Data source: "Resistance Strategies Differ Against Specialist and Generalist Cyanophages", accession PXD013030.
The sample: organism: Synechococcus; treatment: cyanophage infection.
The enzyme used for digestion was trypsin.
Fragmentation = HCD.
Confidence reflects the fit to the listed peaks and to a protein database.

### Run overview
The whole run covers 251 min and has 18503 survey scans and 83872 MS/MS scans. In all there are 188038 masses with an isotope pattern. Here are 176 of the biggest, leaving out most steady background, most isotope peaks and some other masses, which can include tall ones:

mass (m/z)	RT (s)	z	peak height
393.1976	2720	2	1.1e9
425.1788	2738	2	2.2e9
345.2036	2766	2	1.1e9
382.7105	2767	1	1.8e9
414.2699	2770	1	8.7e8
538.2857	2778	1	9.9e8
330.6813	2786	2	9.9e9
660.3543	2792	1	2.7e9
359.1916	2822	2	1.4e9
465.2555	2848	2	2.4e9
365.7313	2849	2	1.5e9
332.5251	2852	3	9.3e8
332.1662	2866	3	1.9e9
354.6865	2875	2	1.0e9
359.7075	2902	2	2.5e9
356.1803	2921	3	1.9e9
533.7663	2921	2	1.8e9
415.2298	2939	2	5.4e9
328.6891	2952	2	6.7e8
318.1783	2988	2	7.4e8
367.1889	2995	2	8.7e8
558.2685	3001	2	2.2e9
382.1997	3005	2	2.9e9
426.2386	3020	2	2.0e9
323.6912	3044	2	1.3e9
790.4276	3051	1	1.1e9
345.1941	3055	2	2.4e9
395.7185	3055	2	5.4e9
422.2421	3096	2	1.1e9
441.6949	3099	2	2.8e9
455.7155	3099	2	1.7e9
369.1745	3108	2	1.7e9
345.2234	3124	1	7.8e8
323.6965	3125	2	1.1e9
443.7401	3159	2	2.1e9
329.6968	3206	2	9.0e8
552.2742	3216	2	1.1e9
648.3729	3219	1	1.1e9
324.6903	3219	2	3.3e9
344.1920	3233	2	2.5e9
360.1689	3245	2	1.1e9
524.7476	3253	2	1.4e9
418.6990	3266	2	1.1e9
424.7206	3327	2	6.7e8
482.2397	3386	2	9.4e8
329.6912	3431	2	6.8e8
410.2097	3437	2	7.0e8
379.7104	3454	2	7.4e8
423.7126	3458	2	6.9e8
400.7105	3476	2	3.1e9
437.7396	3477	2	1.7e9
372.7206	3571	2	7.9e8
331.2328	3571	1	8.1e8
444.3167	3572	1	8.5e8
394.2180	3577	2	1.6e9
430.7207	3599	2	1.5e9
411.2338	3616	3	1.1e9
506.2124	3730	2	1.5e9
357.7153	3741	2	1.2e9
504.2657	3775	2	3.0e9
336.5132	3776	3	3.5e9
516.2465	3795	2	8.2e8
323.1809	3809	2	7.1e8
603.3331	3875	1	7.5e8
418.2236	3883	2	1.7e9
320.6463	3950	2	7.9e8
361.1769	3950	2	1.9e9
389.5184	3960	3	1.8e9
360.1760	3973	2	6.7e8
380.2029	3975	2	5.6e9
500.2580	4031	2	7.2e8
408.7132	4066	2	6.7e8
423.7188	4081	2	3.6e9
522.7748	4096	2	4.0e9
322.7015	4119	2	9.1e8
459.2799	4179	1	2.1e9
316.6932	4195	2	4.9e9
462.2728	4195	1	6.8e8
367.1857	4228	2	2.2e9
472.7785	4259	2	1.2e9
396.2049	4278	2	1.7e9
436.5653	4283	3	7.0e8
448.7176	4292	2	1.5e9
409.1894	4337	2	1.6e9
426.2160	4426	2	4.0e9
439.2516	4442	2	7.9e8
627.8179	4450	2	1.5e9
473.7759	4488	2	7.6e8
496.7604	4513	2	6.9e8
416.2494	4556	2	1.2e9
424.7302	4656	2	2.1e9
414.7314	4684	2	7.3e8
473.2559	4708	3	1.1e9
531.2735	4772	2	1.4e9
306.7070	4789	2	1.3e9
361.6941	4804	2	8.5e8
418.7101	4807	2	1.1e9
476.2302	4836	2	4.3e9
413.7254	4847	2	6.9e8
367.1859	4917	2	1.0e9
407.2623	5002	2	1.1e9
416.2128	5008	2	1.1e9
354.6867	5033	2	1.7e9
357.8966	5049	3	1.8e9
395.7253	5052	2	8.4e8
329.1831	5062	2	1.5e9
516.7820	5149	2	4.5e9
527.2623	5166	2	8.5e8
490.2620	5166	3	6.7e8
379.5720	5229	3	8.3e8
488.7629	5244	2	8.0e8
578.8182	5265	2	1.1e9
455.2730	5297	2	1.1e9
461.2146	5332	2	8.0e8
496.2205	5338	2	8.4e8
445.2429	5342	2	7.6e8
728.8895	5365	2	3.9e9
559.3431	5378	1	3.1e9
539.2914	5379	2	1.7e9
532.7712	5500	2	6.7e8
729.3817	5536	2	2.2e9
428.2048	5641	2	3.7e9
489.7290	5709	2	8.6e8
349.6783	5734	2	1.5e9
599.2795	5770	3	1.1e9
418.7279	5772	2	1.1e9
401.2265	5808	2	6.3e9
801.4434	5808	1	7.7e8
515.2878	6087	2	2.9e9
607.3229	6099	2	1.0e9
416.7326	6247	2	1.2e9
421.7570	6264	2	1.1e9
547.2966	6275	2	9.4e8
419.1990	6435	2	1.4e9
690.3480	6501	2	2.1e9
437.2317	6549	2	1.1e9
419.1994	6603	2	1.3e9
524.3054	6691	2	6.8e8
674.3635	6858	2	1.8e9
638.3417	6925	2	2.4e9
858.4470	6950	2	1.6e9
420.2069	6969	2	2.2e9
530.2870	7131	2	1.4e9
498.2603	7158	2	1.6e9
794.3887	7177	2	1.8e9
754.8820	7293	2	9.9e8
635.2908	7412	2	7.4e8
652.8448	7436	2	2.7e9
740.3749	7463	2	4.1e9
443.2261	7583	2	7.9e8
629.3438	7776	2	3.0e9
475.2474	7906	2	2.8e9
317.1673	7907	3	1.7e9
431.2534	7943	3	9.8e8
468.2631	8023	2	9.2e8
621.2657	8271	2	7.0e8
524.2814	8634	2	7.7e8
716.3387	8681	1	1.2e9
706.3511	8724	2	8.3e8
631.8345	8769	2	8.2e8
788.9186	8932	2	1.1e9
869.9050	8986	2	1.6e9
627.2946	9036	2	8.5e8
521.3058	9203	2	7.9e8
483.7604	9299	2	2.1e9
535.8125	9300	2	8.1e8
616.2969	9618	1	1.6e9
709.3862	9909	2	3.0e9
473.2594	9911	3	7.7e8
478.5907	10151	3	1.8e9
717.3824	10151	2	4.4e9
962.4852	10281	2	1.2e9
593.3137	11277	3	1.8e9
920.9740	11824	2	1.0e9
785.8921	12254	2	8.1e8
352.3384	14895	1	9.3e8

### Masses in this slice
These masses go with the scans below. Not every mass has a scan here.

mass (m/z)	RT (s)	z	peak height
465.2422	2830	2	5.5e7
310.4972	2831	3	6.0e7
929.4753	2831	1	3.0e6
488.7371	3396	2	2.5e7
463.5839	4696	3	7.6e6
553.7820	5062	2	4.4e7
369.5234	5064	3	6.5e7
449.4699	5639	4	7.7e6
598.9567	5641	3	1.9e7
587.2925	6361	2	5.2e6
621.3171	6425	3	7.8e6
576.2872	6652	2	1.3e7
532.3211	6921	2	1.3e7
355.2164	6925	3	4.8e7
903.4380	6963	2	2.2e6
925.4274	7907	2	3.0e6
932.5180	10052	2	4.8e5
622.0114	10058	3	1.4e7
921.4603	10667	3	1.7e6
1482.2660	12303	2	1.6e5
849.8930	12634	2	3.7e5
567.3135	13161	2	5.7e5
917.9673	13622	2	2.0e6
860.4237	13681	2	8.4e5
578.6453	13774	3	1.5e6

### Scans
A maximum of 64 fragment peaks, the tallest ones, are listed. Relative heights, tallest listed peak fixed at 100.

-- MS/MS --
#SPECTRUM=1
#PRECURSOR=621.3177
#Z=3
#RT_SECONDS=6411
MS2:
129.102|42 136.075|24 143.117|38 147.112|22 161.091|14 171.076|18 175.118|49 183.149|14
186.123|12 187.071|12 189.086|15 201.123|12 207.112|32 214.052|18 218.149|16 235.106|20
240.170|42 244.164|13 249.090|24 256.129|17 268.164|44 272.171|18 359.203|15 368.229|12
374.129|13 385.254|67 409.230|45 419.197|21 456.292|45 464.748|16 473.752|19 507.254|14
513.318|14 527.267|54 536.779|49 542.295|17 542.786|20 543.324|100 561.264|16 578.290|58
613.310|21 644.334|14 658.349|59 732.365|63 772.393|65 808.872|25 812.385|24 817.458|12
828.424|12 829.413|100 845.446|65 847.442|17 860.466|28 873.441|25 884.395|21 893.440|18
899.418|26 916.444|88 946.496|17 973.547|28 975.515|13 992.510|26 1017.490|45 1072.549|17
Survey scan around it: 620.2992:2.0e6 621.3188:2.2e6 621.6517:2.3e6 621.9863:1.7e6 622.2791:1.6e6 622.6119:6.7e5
Top hit: FSSK[+57.0215]APGITSGNDSAPLR (tentative) or [+57.0215]-FSSKAPGITSGNDSAPLR (speculative)
The peaks do not settle the modification site.
Fragment ions (top candidate):
161.09  int(TS-28)
171.08  int(TS-18)
175.12  y1
189.09  int(TS)
207.11  a2
235.11  b2
256.13  int(SAP)
268.16  int(PGI)
368.23  y3-17
374.13  int(SGND)
385.25  y3
456.29  y4
464.75  b9-18^2
473.75  b9^2
507.25  b4
543.32  y5
561.26  b5-17
578.29  b5
658.35  y6
732.37  b7
772.39  y7
812.39  y8-17
817.46  a8
828.42  b8-17
829.41  y8
845.45  b8
899.42  y9-17
916.44  y9
946.50  b9
1017.49  y10

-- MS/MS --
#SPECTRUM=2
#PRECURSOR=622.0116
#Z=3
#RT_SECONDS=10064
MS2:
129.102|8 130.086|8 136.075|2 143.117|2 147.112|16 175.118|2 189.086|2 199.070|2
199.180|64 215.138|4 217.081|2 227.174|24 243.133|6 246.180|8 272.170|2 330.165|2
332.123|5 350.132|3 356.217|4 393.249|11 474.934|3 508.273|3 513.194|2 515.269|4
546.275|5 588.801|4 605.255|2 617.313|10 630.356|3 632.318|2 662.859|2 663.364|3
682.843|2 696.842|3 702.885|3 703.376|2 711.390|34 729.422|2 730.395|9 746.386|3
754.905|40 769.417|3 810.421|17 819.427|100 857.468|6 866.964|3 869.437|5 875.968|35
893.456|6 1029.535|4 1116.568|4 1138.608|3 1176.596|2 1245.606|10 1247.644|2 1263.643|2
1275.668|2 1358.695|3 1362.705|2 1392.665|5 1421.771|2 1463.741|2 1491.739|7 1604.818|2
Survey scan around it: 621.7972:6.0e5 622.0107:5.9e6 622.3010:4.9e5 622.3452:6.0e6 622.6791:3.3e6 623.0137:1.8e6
Top hit: ILESPSVLRPTYDFVK (firm)
Fragment ions:
129.10  y1-18
130.09  y1-17
136.08  Y immonium
147.11  y1
189.09  int(ES-28)
199.07  int(ES-18)
199.18  a2
215.14  int(LE-28)
217.08  int(ES)
227.17  b2
243.13  int(LE)
246.18  y2
330.17  int(LES)
356.22  b3
393.25  y3
508.27  y4
662.86  y11^2
663.36  y11^2 M+1
711.39  y12^2
746.39  y13-17^2
754.91  y13^2
810.42  y14-18^2
819.43  y14^2
866.96  y15-18^2
869.44  y7
875.97  y15^2
1421.77  y12

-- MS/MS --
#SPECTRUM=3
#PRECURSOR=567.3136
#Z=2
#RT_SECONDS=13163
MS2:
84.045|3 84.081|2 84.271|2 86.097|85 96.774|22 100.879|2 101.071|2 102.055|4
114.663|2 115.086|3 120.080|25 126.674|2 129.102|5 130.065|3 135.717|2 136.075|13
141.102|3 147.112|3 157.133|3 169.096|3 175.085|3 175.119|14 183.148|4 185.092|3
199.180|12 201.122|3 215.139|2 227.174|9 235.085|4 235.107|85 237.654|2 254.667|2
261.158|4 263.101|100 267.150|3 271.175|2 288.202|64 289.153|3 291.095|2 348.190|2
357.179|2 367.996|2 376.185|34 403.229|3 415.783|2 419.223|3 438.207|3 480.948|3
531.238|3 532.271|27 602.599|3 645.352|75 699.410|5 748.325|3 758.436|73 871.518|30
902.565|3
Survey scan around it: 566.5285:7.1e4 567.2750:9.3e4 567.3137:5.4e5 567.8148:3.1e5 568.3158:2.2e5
Top hit: DFLLLEDIR (firm)
Fragment ions:
84.05  E-18 immonium
86.10  L/I immonium
102.06  E immonium
120.08  F immonium
175.12  y1
199.18  int(LL-28)
227.17  int(LL)
235.11  a2
261.16  int(FL)
263.10  b2
271.18  y2-17
288.20  y2
348.19  a3
376.19  b3
403.23  y3
532.27  y4
645.35  y5
758.44  y6
871.52  y7

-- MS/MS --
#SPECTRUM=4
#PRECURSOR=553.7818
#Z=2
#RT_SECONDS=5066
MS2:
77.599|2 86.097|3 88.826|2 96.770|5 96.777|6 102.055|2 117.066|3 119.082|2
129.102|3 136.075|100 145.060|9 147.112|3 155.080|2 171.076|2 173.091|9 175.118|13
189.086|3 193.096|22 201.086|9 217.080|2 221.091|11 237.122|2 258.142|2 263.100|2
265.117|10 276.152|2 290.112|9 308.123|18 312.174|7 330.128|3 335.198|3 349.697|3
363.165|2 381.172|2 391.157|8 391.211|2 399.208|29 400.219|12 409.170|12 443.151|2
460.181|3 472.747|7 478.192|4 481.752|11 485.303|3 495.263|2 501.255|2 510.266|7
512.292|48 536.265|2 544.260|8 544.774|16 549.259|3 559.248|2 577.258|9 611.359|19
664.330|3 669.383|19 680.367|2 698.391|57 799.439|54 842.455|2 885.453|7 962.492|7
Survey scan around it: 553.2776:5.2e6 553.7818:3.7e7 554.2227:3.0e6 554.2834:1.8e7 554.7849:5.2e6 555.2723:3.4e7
Top hit: SGYTSVISHR (firm)
Fragment ions:
86.10  L/I immonium
117.07  a2
136.08  Y immonium
145.06  b2
171.08  int(TS-18)
175.12  y1
189.09  int(TS)
193.10  int(GY-28)
221.09  int(GY)
237.12  int(YT-28)
265.12  int(YT)
290.11  b3-18
308.12  b3
312.17  y2
349.70  y6^2
391.16  b4-18
399.21  y3
400.22  y7^2
409.17  b4
472.75  y8-18^2
478.19  b5-18
481.75  y8^2
495.26  y4-17
501.26  y9-18^2
510.27  y9^2
512.29  y4
544.77  precursor-18^2
577.26  b6-18
611.36  y5
698.39  y6
799.44  y7
962.49  y8

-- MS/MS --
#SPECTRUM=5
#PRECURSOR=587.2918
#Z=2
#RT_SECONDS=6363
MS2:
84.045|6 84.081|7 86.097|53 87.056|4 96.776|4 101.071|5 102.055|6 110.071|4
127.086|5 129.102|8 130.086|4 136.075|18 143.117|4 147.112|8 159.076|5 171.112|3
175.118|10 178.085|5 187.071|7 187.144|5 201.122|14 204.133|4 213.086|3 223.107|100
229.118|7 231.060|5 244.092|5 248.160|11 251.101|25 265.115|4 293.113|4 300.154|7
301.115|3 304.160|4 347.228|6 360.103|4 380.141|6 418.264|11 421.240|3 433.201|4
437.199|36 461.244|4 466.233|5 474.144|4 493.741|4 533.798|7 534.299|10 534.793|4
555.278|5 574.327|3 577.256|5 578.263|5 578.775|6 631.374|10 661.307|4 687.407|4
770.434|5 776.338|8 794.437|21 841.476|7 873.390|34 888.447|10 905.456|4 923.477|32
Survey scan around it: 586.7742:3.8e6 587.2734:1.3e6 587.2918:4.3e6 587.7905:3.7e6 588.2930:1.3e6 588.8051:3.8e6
Top hit: SYEYNVAVTK (firm)
Fragment ions:
84.05  E-18 immonium
84.08  K-17 immonium
87.06  N immonium
102.06  E immonium
129.10  y1-18
130.09  y1-17
136.08  Y immonium
143.12  int(VA-28)
147.11  y1
171.11  int(VA)
201.12  int(VT)
223.11  a2
248.16  y2
251.10  b2
265.12  int(YE-28)
293.11  int(YE)
347.23  y3
380.14  b3
418.26  y4
578.78  precursor-17^2
631.37  y6
794.44  y7
923.48  y8

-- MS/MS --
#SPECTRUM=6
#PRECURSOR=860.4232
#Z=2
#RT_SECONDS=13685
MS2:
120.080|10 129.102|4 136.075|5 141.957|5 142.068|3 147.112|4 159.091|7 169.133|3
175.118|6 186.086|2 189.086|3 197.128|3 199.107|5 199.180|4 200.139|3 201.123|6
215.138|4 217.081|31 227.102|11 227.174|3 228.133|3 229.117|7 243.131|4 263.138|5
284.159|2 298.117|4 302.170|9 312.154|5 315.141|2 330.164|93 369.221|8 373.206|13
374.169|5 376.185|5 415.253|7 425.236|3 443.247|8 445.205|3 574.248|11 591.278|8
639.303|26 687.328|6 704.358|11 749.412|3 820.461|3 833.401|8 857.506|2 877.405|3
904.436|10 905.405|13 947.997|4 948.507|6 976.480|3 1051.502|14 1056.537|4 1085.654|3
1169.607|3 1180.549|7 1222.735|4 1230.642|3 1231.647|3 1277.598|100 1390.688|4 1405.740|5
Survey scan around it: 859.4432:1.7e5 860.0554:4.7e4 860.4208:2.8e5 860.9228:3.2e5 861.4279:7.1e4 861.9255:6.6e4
Top hit: TDLLPEFAELW[+31.9898]PEK (good)
Fragment ions:
120.08  F immonium
129.10  y1-18
147.11  y1
159.09  W immonium
189.09  a2
199.11  int(PE-28)
199.18  int(LL-28)
201.12  int(DL-28)
215.14  int(EL-28)
217.08  b2
227.10  int(PE)
227.17  int(LL)
229.12  int(DL)
243.13  int(EL)
302.17  a3
312.15  b3-18
330.16  b3
373.21  y3
374.17  int(PEF)
415.25  a4
425.24  b4-18
443.25  b4
445.21  int(PEFA)
574.25  y4-17
591.28  y4
639.30  y10^2
687.33  y5-17
704.36  y5
833.40  y6
904.44  y7
1051.50  y8
1180.55  y9
1277.60  y10
1390.69  y11

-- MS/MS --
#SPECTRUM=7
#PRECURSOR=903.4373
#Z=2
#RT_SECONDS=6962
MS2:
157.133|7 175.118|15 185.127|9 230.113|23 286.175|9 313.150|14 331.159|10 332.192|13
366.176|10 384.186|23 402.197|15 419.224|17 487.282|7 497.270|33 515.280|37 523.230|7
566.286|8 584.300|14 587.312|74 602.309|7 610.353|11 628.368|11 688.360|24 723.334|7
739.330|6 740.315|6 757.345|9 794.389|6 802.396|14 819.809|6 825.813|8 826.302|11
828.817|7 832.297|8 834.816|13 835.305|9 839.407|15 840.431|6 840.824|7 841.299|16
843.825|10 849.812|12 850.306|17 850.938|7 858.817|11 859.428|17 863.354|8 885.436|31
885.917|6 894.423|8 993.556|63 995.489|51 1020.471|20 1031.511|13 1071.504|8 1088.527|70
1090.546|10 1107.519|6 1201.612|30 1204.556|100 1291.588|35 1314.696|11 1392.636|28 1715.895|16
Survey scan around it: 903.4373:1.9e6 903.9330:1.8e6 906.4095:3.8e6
Top hit: ALTQTSPSPEASLTSC[+57.0215]R (firm)
Fragment ions:
157.13  a2
175.12  y1
185.13  b2
286.18  b3
313.15  int(TQT-18)
331.16  int(TQT)
487.28  a5
497.27  b5-18
515.28  b5
523.23  y4
584.30  b6-18
602.31  b6
723.33  y6
894.42  precursor-18^2
1020.47  y9
1204.56  y11
1291.59  y12
1392.64  y13

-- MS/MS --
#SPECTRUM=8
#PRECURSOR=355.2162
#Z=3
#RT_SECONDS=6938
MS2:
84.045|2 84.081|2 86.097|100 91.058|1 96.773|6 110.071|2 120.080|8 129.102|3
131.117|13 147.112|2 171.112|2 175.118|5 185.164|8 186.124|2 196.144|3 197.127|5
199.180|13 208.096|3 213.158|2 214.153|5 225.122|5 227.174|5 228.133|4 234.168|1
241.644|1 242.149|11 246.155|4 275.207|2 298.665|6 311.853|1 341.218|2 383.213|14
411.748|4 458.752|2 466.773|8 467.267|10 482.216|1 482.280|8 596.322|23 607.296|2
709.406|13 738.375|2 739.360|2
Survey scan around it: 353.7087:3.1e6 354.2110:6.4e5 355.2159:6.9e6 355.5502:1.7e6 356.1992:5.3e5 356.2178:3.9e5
Top hit: LQILNVHAR (firm)
Fragment ions:
84.05  Q-17 immonium
86.10  L/I immonium
110.07  H immonium
175.12  y1
199.18  int(IL-28)
214.15  a2
225.12  b2-17
227.17  int(IL)
228.13  int(LN)
241.64  y4^2
242.15  b2
246.16  y2
298.67  y5^2
341.22  int(ILN)
383.21  y3
411.75  y7^2
467.27  y8-17^2
482.28  y4
596.32  y5
709.41  y6

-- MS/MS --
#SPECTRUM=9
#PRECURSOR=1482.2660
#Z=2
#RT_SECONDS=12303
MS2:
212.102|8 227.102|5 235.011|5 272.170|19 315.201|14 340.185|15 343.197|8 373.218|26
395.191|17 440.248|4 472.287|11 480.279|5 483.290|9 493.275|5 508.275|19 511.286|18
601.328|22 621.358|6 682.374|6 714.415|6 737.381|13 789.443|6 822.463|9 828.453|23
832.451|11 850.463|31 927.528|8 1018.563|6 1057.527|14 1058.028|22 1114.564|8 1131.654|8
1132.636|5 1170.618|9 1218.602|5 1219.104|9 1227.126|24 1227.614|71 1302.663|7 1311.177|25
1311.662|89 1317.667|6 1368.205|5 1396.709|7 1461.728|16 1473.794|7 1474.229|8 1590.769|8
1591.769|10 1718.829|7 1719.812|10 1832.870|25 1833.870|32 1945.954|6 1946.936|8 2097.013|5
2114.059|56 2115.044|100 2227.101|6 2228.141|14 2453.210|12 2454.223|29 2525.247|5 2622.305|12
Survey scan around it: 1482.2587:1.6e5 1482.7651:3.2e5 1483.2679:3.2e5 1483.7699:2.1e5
Top hit: ATGLPAPELPAINQEGSFNEVNIEVTPR (good)
Fragment ions:
212.10  b3-18
227.10  int(PE)
272.17  y2
315.20  a4
340.19  int(PEL)
343.20  b4
373.22  y3
395.19  int(PAPE)
440.25  b5
472.29  y4
483.29  a6
493.28  b6-18
508.28  int(PAPEL)
511.29  b6
601.33  y5
621.36  int(PELPAI)
714.42  y6
737.38  b8
828.45  y7
832.45  b9-18
850.46  b9
927.53  y8
1018.56  b11
1057.53  y19^2
1058.03  y19^2 M+1
1170.62  y10
1218.60  y22-17^2
1219.10  y22-17^2 M+1
1227.13  y22^2
1317.67  y11
1461.73  y13
1590.77  y14
1591.77  y14 M+1
1718.83  y15
1832.87  y16
1833.87  y16 M+1
1945.95  y17
2097.01  y19-17
2114.06  y19
2453.21  y22
2454.22  y22 M+1

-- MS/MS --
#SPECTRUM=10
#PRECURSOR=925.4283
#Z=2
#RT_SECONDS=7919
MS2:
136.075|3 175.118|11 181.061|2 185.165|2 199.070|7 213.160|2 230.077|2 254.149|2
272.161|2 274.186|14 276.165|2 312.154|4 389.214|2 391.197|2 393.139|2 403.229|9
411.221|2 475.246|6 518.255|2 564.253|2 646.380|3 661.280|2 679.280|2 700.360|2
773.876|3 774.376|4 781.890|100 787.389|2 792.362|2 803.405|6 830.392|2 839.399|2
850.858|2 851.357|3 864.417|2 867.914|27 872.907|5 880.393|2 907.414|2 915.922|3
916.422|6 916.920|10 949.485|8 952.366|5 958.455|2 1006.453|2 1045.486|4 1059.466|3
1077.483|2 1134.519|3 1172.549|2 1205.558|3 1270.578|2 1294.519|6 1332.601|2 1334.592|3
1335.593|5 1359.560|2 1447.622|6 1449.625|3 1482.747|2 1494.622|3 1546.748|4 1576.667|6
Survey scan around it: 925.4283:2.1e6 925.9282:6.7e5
Top hit: DGDPIYLSADREDEVR (firm)
Fragment ions:
136.08  Y immonium
175.12  y1
254.15  int(LSA-18)
272.16  int(LSA)
274.19  y2
403.23  y3
518.26  y4
661.28  b6
781.89  y13^2
830.39  y14-18^2
839.40  y14^2
867.91  y15^2
916.42  precursor-18^2
916.92  precursor-17^2
1059.47  y9-17
1172.55  y10-17
1332.60  b12
1447.62  b13
1576.67  b14

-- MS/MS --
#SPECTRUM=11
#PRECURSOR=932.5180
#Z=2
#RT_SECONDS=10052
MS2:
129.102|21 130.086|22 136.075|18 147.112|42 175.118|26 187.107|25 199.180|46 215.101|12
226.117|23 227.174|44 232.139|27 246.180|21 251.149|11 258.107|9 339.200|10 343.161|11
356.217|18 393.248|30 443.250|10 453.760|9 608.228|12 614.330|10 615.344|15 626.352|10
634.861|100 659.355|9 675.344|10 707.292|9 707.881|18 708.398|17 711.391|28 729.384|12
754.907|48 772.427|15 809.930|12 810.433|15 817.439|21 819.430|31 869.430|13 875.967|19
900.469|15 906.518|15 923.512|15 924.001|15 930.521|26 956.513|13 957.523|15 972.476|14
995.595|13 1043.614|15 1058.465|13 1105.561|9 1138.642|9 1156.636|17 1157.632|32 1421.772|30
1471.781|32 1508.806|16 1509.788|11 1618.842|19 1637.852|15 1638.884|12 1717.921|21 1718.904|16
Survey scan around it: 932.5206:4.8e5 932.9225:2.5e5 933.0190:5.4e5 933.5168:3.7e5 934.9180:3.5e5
Same neutral mass as scan 2, at another charge and at about the same time. Recurring here: scan 2's y2, y3, y7, y12, y12^2, y13^2, y14^2 and y15^2.
Top hit: ILESPSVLRPTYDFVK (good)
Fragment ions:
129.10  y1-18
130.09  y1-17
136.08  Y immonium
147.11  y1
187.11  int(SV)
199.18  a2
227.17  b2
246.18  y2
356.22  b3
393.25  y3
443.25  b4
708.40  b7-18
711.39  y12^2
754.91  y13^2
809.93  b14^2
810.43  y14-18^2
819.43  y14^2
869.43  y7
875.97  y15^2
923.51  precursor-18^2
924.00  precursor-17^2
995.60  b9
1421.77  y12
1471.78  b13
1508.81  y13
1618.84  b14
1637.85  y14
1717.92  b15

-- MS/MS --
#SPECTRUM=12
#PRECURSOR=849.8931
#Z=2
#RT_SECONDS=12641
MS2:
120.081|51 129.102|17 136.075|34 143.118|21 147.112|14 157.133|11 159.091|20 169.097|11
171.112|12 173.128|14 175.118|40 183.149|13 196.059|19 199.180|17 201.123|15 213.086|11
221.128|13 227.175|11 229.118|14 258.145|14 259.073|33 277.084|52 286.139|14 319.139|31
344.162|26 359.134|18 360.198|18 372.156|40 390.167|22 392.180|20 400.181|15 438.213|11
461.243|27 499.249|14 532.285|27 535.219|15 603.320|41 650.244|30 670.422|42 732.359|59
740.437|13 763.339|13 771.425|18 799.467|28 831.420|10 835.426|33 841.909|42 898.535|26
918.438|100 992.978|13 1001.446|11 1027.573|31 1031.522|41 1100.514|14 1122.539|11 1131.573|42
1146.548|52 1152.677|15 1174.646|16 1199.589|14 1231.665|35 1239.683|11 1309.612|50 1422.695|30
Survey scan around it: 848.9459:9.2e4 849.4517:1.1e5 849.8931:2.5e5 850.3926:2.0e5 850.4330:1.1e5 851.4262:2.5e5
Top hit: EM[+15.9949]IYDLWEAATGQR (firm)
Fragment ions:
136.08  Y immonium
159.09  W immonium
175.12  y1
201.12  int(DL-28)
213.09  b2-64
229.12  int(DL)
259.07  b2-18
277.08  b2
360.20  y3
372.16  b3-18
390.17  b3
392.18  int(IYD)
461.24  y4
532.29  y5
535.22  b4-18
603.32  y6
650.24  b5-18
732.36  y7
918.44  y8
1031.52  y9
1146.55  y10
1309.61  y11
1422.70  y12

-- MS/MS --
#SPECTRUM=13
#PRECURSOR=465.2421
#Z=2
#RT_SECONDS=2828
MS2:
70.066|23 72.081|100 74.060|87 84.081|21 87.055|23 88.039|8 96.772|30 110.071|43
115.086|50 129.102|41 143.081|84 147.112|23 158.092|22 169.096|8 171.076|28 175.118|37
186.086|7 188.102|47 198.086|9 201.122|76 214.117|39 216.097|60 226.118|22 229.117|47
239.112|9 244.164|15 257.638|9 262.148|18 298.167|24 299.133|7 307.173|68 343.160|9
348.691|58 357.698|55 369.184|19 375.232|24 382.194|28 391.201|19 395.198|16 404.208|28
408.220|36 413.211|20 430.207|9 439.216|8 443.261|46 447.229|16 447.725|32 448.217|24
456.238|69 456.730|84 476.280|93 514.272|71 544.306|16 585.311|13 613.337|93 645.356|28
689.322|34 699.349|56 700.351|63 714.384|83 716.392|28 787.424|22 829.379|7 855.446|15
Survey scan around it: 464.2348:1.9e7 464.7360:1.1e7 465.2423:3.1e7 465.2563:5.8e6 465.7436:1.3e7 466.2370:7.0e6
Top hit: NTTHTLSR (firm)
Fragment ions:
74.06  T immonium
87.06  a1
110.07  H immonium
158.09  y1-17
175.12  y1
188.10  a2
198.09  b2-18
201.12  int(LS)
216.10  b2
239.11  int(TH)
262.15  y2
298.17  y5-18^2
299.13  b3-18
307.17  y5^2
348.69  y6-18^2
357.70  y6^2
369.18  b7-18^2
375.23  y3
408.22  y7^2
456.24  precursor-18^2
456.73  precursor-17^2
476.28  y4
613.34  y5
714.38  y6
Likely co-fragmented peptide: AAAATTPQAK (2+), giving b2 143.08, y1 147.11, b3 214.12, y4 443.26, y5 544.31, y6 645.36, y7 716.39, y8 787.42

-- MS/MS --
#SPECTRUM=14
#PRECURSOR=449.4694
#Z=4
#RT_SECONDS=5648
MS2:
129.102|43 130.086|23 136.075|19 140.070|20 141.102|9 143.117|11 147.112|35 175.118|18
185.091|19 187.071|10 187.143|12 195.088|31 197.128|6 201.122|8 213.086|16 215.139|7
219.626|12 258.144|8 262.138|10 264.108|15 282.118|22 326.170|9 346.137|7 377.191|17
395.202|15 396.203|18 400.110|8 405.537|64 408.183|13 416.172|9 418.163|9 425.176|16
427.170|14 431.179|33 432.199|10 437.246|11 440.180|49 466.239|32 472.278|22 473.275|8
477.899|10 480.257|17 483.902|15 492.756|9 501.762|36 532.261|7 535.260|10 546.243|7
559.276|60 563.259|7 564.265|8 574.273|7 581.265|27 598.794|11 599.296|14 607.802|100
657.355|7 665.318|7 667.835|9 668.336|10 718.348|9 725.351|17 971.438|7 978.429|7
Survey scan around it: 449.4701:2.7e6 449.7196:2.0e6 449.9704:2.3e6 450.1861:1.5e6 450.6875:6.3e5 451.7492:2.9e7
Top hit: GHSLADPDELRAEQEK (firm)
Fragment ions:
129.10  y1-18
130.09  y1-17
147.11  y1
185.09  int(DP-28)
187.07  int(AD)
195.09  b2
201.12  int(SL)
213.09  int(DP)
258.14  y2-18
264.11  b3-18
282.12  b3
377.19  b4-18
395.20  b4
405.54  y10^3
437.25  y7^2
466.24  b5
492.76  y8-18^2
501.76  y8^2
559.28  y9^2
563.26  b6-18
581.27  b6
598.79  y10-18^2
599.30  y10-18^2 M+1
607.80  y10^2
665.32  y11^2

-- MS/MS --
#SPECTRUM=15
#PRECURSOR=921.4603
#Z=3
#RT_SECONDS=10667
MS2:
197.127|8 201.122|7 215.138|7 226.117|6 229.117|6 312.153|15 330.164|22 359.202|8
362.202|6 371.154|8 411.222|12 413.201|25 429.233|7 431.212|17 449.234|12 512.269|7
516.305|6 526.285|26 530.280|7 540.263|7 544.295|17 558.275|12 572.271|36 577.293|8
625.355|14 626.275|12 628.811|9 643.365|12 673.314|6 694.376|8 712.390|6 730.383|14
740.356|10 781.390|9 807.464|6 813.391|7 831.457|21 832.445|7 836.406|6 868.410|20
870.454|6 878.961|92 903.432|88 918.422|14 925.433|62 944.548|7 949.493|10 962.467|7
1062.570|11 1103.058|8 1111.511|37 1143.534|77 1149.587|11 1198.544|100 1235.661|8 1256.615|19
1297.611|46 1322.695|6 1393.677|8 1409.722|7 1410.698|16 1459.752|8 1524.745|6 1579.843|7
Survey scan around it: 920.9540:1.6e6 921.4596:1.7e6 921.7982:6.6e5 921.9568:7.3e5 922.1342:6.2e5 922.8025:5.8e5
Top hit: DLTVEPSAPSADPLILPQSGTGQEPSR (good)
Fragment ions:
201.12  a2
229.12  b2
312.15  b3-18
330.16  b3
359.20  y3
371.15  int(PSAD)
411.22  b4-18
413.20  int(VEPS)
429.23  b4
530.28  a5
540.26  b5-18
558.28  b5
572.27  y11^2
628.81  y12^2
813.39  b8
918.42  y9
1103.06  y22^2
1143.53  y11
1256.62  y12
1393.68  b14
1579.84  y15

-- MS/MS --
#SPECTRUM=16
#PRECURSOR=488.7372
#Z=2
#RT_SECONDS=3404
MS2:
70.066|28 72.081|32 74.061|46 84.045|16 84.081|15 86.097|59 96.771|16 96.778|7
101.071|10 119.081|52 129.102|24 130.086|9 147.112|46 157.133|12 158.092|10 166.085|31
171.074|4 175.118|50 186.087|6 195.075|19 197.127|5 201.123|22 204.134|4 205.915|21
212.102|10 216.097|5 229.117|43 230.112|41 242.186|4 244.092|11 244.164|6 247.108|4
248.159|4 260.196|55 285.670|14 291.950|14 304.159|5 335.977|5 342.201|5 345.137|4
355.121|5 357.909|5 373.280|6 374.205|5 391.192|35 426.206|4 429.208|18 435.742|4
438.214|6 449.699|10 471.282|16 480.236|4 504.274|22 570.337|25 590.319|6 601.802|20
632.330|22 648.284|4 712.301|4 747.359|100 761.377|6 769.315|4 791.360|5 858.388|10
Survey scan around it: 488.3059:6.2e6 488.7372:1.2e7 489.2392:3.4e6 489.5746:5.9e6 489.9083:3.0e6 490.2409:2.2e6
Top hit: TQDQLSER (firm)
Fragment ions:
74.06  a1
84.05  E-18 immonium
86.10  L/I immonium
101.07  Q immonium
158.09  y1-17
175.12  y1
212.10  b2-18
230.11  b2
304.16  y2
345.14  b3
391.19  y3
429.21  y7-18^2
438.21  y7^2
504.27  y4
632.33  y5
747.36  y6
858.39  y7-17

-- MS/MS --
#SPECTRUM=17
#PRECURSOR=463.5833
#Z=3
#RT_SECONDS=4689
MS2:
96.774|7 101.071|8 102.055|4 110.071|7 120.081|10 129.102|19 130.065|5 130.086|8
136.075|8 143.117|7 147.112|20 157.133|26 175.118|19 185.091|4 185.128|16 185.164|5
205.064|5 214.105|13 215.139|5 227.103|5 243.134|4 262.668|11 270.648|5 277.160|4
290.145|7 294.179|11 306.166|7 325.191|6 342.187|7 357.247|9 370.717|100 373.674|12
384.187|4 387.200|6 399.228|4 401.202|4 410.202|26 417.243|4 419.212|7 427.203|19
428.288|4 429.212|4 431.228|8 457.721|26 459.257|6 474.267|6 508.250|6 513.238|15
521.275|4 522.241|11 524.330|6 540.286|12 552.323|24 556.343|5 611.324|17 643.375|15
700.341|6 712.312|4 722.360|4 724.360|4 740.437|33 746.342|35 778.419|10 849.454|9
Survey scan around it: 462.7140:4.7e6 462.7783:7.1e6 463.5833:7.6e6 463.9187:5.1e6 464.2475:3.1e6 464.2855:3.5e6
Top hit: ANRPLPEALHDR (firm)
Fragment ions:
102.06  E immonium
110.07  H immonium
175.12  y1
214.11  y3^2
270.65  y4^2
290.15  y2
306.17  y5^2
325.19  b6^2
342.19  b3
419.21  y7^2
427.20  y3
524.33  a5
540.29  y4
552.32  b5
611.32  y5
722.36  y6-18
778.42  b7
849.45  b8

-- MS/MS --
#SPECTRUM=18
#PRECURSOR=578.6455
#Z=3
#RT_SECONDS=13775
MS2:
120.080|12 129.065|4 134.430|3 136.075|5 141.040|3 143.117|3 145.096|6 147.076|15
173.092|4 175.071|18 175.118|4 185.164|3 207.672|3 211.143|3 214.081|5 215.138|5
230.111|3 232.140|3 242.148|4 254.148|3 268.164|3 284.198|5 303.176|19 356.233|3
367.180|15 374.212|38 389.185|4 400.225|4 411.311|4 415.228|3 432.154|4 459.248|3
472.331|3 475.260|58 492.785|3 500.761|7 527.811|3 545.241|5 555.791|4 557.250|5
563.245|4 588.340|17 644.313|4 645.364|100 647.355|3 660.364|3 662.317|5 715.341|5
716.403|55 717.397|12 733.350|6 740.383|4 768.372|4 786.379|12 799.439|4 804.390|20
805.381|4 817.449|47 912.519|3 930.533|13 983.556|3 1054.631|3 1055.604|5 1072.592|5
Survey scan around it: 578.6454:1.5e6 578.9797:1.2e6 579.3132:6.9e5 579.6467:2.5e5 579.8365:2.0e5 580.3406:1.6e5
Top hit: SSGSMLVAALTAGLTAAGR (firm)
Fragment ions:
129.07  int(AG)
145.10  int(TA-28)
147.08  a2
173.09  int(TA)
175.07  b2
175.12  y1
214.08  b3-18
215.14  int(LT)
230.11  int(TAG)
232.14  y2
242.15  int(VAA)
303.18  y3
374.21  y4
389.19  int(GSML)
400.23  y9-18^2
432.15  b5-18
475.26  y5
545.24  b6-18
563.25  b6
588.34  y6
644.31  b7-18
645.36  y7
662.32  b7
715.34  b8-18
716.40  y8
733.35  b8
786.38  b9-18
799.44  y9-18
804.39  b9
817.45  y9
912.52  y10-18
930.53  y10
983.56  y11-18
1072.59  y12

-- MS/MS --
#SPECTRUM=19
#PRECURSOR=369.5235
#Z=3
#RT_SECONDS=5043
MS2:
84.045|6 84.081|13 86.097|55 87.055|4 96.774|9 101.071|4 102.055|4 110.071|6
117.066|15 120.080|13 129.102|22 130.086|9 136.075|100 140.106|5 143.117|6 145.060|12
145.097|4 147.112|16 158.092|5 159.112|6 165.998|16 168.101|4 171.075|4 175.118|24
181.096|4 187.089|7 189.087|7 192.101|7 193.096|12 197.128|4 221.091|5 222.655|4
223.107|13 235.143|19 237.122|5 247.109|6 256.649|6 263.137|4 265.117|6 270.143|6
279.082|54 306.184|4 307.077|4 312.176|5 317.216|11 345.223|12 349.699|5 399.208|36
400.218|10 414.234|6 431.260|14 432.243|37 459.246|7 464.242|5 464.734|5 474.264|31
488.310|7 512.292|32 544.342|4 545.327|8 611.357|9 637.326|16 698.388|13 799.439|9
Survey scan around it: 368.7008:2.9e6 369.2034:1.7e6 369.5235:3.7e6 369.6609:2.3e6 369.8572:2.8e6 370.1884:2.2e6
Same neutral mass as scan 4, in a different charge state and at about the same time. The peaks in common include that scan's y2, y3, y4, y5, y6, y6^2, y7 and y7^2.
Top hit: SGYTSVISHR (firm)
Fragment ions:
86.10  L/I immonium
110.07  H immonium
117.07  a2
136.08  Y immonium
145.06  b2
158.09  y1-17
171.08  int(TS-18)
175.12  y1
189.09  int(TS)
193.10  int(GY-28)
221.09  int(GY)
237.12  int(YT-28)
247.11  int(YT-18)
256.65  y4^2
265.12  int(YT)
306.18  y5^2
312.18  y2
349.70  y6^2
399.21  y3
400.22  y7^2
512.29  y4
611.36  y5
698.39  y6
799.44  y7

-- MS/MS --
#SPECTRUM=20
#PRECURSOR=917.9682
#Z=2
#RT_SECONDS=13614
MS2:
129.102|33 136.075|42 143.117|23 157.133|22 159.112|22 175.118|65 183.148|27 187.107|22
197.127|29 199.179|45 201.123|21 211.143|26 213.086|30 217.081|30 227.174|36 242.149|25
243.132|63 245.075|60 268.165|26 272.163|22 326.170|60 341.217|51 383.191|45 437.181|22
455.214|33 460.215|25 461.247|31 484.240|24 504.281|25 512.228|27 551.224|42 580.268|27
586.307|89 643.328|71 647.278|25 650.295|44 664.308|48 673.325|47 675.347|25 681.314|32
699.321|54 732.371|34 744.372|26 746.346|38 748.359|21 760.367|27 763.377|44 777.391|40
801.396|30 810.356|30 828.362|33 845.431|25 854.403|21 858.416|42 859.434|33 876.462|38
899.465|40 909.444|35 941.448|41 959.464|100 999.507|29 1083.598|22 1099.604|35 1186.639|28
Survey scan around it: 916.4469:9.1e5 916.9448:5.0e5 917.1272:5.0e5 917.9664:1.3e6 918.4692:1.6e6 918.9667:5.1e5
Top hit: LINYC[+57.0215]LVTGGTGPLDEL (firm)
Fragment ions:
136.08  Y immonium
199.18  a2
227.17  b2
243.13  y2-18
268.17  int(GPL)
326.17  int(PLD)
341.22  b3
383.19  int(GPLD)
437.18  int(YC[+57.0215]L)
455.21  int(PLDE)
504.28  b4
551.22  int(INYC[+57.0215])
586.31  y5
643.33  y6
647.28  b5-17
664.31  b5
744.37  y7
760.37  b6-17
777.39  b6
801.40  y8
858.42  y9
859.43  b7-17
876.46  b7
909.44  precursor-17^2
941.45  y10-18
959.46  y10

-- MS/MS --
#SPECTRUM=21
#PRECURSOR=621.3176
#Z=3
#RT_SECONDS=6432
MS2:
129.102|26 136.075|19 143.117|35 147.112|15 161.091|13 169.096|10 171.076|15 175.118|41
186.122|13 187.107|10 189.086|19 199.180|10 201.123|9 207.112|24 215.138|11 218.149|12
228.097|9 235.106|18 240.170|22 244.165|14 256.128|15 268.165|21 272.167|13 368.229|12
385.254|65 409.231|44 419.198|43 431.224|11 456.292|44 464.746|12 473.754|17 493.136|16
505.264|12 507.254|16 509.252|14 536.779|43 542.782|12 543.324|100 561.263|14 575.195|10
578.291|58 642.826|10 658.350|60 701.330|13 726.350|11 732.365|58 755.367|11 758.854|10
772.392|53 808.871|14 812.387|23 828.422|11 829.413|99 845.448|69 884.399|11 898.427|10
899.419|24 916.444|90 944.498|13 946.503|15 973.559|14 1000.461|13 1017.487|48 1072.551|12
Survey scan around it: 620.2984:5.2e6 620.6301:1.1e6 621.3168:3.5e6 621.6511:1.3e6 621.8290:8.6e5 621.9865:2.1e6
Top hit: FSSK[+57.0215]APGITSGNDSAPLR (tentative) or [+57.0215]-FSSKAPGITSGNDSAPLR (speculative)
The peaks do not settle the modification site.
Fragment ions (top candidate):
161.09  int(TS-28)
169.10  int(AP)
171.08  int(TS-18)
175.12  y1
189.09  int(TS)
207.11  a2
215.14  int(IT)
235.11  b2
256.13  int(SAP)
268.17  int(PGI)
272.17  y5^2
368.23  y3-17
385.25  y3
431.22  int(SSK[+57.0215]A)
456.29  y4
464.75  b9-18^2
473.75  b9^2
507.25  b4
509.25  y10^2
543.32  y5
561.26  b5-17
578.29  b5
642.83  y13^2
658.35  y6
732.37  b7
755.37  y7-17
772.39  y7
812.39  y8-17
828.42  b8-17
829.41  y8
845.45  b8
898.43  y9-18
899.42  y9-17
916.44  y9
946.50  b9
1000.46  y10-17
1017.49  y10

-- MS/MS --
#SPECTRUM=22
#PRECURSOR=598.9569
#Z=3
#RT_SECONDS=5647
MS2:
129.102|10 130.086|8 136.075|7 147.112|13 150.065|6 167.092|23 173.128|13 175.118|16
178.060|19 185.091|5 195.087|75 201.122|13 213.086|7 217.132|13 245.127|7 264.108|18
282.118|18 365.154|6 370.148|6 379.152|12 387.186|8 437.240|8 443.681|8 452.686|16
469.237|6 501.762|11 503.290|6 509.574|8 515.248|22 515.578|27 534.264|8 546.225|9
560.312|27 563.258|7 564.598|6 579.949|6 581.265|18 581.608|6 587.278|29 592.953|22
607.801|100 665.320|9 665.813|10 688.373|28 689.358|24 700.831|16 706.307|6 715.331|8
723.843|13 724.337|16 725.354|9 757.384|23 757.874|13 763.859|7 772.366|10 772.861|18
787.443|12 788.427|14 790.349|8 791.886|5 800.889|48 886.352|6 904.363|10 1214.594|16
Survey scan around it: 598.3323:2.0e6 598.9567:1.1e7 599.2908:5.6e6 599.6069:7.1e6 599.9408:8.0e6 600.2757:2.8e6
Same neutral mass as scan 14, in a different charge state and at about the same time. Shared peaks include that scan's b2, b3, b6, y1, y7^2, y8^2, y10^2 and y11^2.
Top hit: GHSLADPDELRAEQEK (firm)
Fragment ions:
129.10  y1-18
130.09  y1-17
147.11  y1
167.09  a2
173.13  int(SL-28)
185.09  int(DP-28)
195.09  b2
201.12  int(SL)
213.09  int(DP)
264.11  b3-18
282.12  b3
387.19  y3-17
437.24  y7^2
452.69  b9-18^2
501.76  y8^2
515.25  y4-18
534.26  y14^3
563.26  b6-18
579.95  y15^3
581.27  b6
592.95  precursor-18^3
607.80  y10^2
665.32  y11^2
700.83  y12^2
791.89  y14-18^2
800.89  y14^2
1214.59  y10

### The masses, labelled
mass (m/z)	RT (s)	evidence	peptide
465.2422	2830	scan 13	NTTHTLSR
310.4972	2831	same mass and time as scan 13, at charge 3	NTTHTLSR
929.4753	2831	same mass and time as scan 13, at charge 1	NTTHTLSR
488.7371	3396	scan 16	TQDQLSER
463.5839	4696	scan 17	ANRPLPEALHDR
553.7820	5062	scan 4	SGYTSVISHR
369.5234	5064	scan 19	SGYTSVISHR
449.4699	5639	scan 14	GHSLADPDELRAEQEK
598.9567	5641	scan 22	GHSLADPDELRAEQEK
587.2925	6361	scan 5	SYEYNVAVTK
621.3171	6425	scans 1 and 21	FSSK[+57.0215]APGITSGNDSAPLR (uncertain)
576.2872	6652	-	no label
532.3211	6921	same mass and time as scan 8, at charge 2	LQILNVHAR
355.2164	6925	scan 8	LQILNVHAR
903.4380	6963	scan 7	ALTQTSPSPEASLTSC[+57.0215]R
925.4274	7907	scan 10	DGDPIYLSADREDEVR
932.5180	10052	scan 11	ILESPSVLRPTYDFVK
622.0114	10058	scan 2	ILESPSVLRPTYDFVK
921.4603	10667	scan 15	DLTVEPSAPSADPLILPQSGTGQEPSR
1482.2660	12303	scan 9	ATGLPAPELPAINQEGSFNEVNIEVTPR
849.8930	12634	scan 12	EM[+15.9949]IYDLWEAATGQR
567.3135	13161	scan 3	DFLLLEDIR
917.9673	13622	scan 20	LINYC[+57.0215]LVTGGTGPLDEL
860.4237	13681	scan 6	TDLLPEFAELW[+31.9898]PEK
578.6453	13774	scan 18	SSGSMLVAALTAGLTAAGR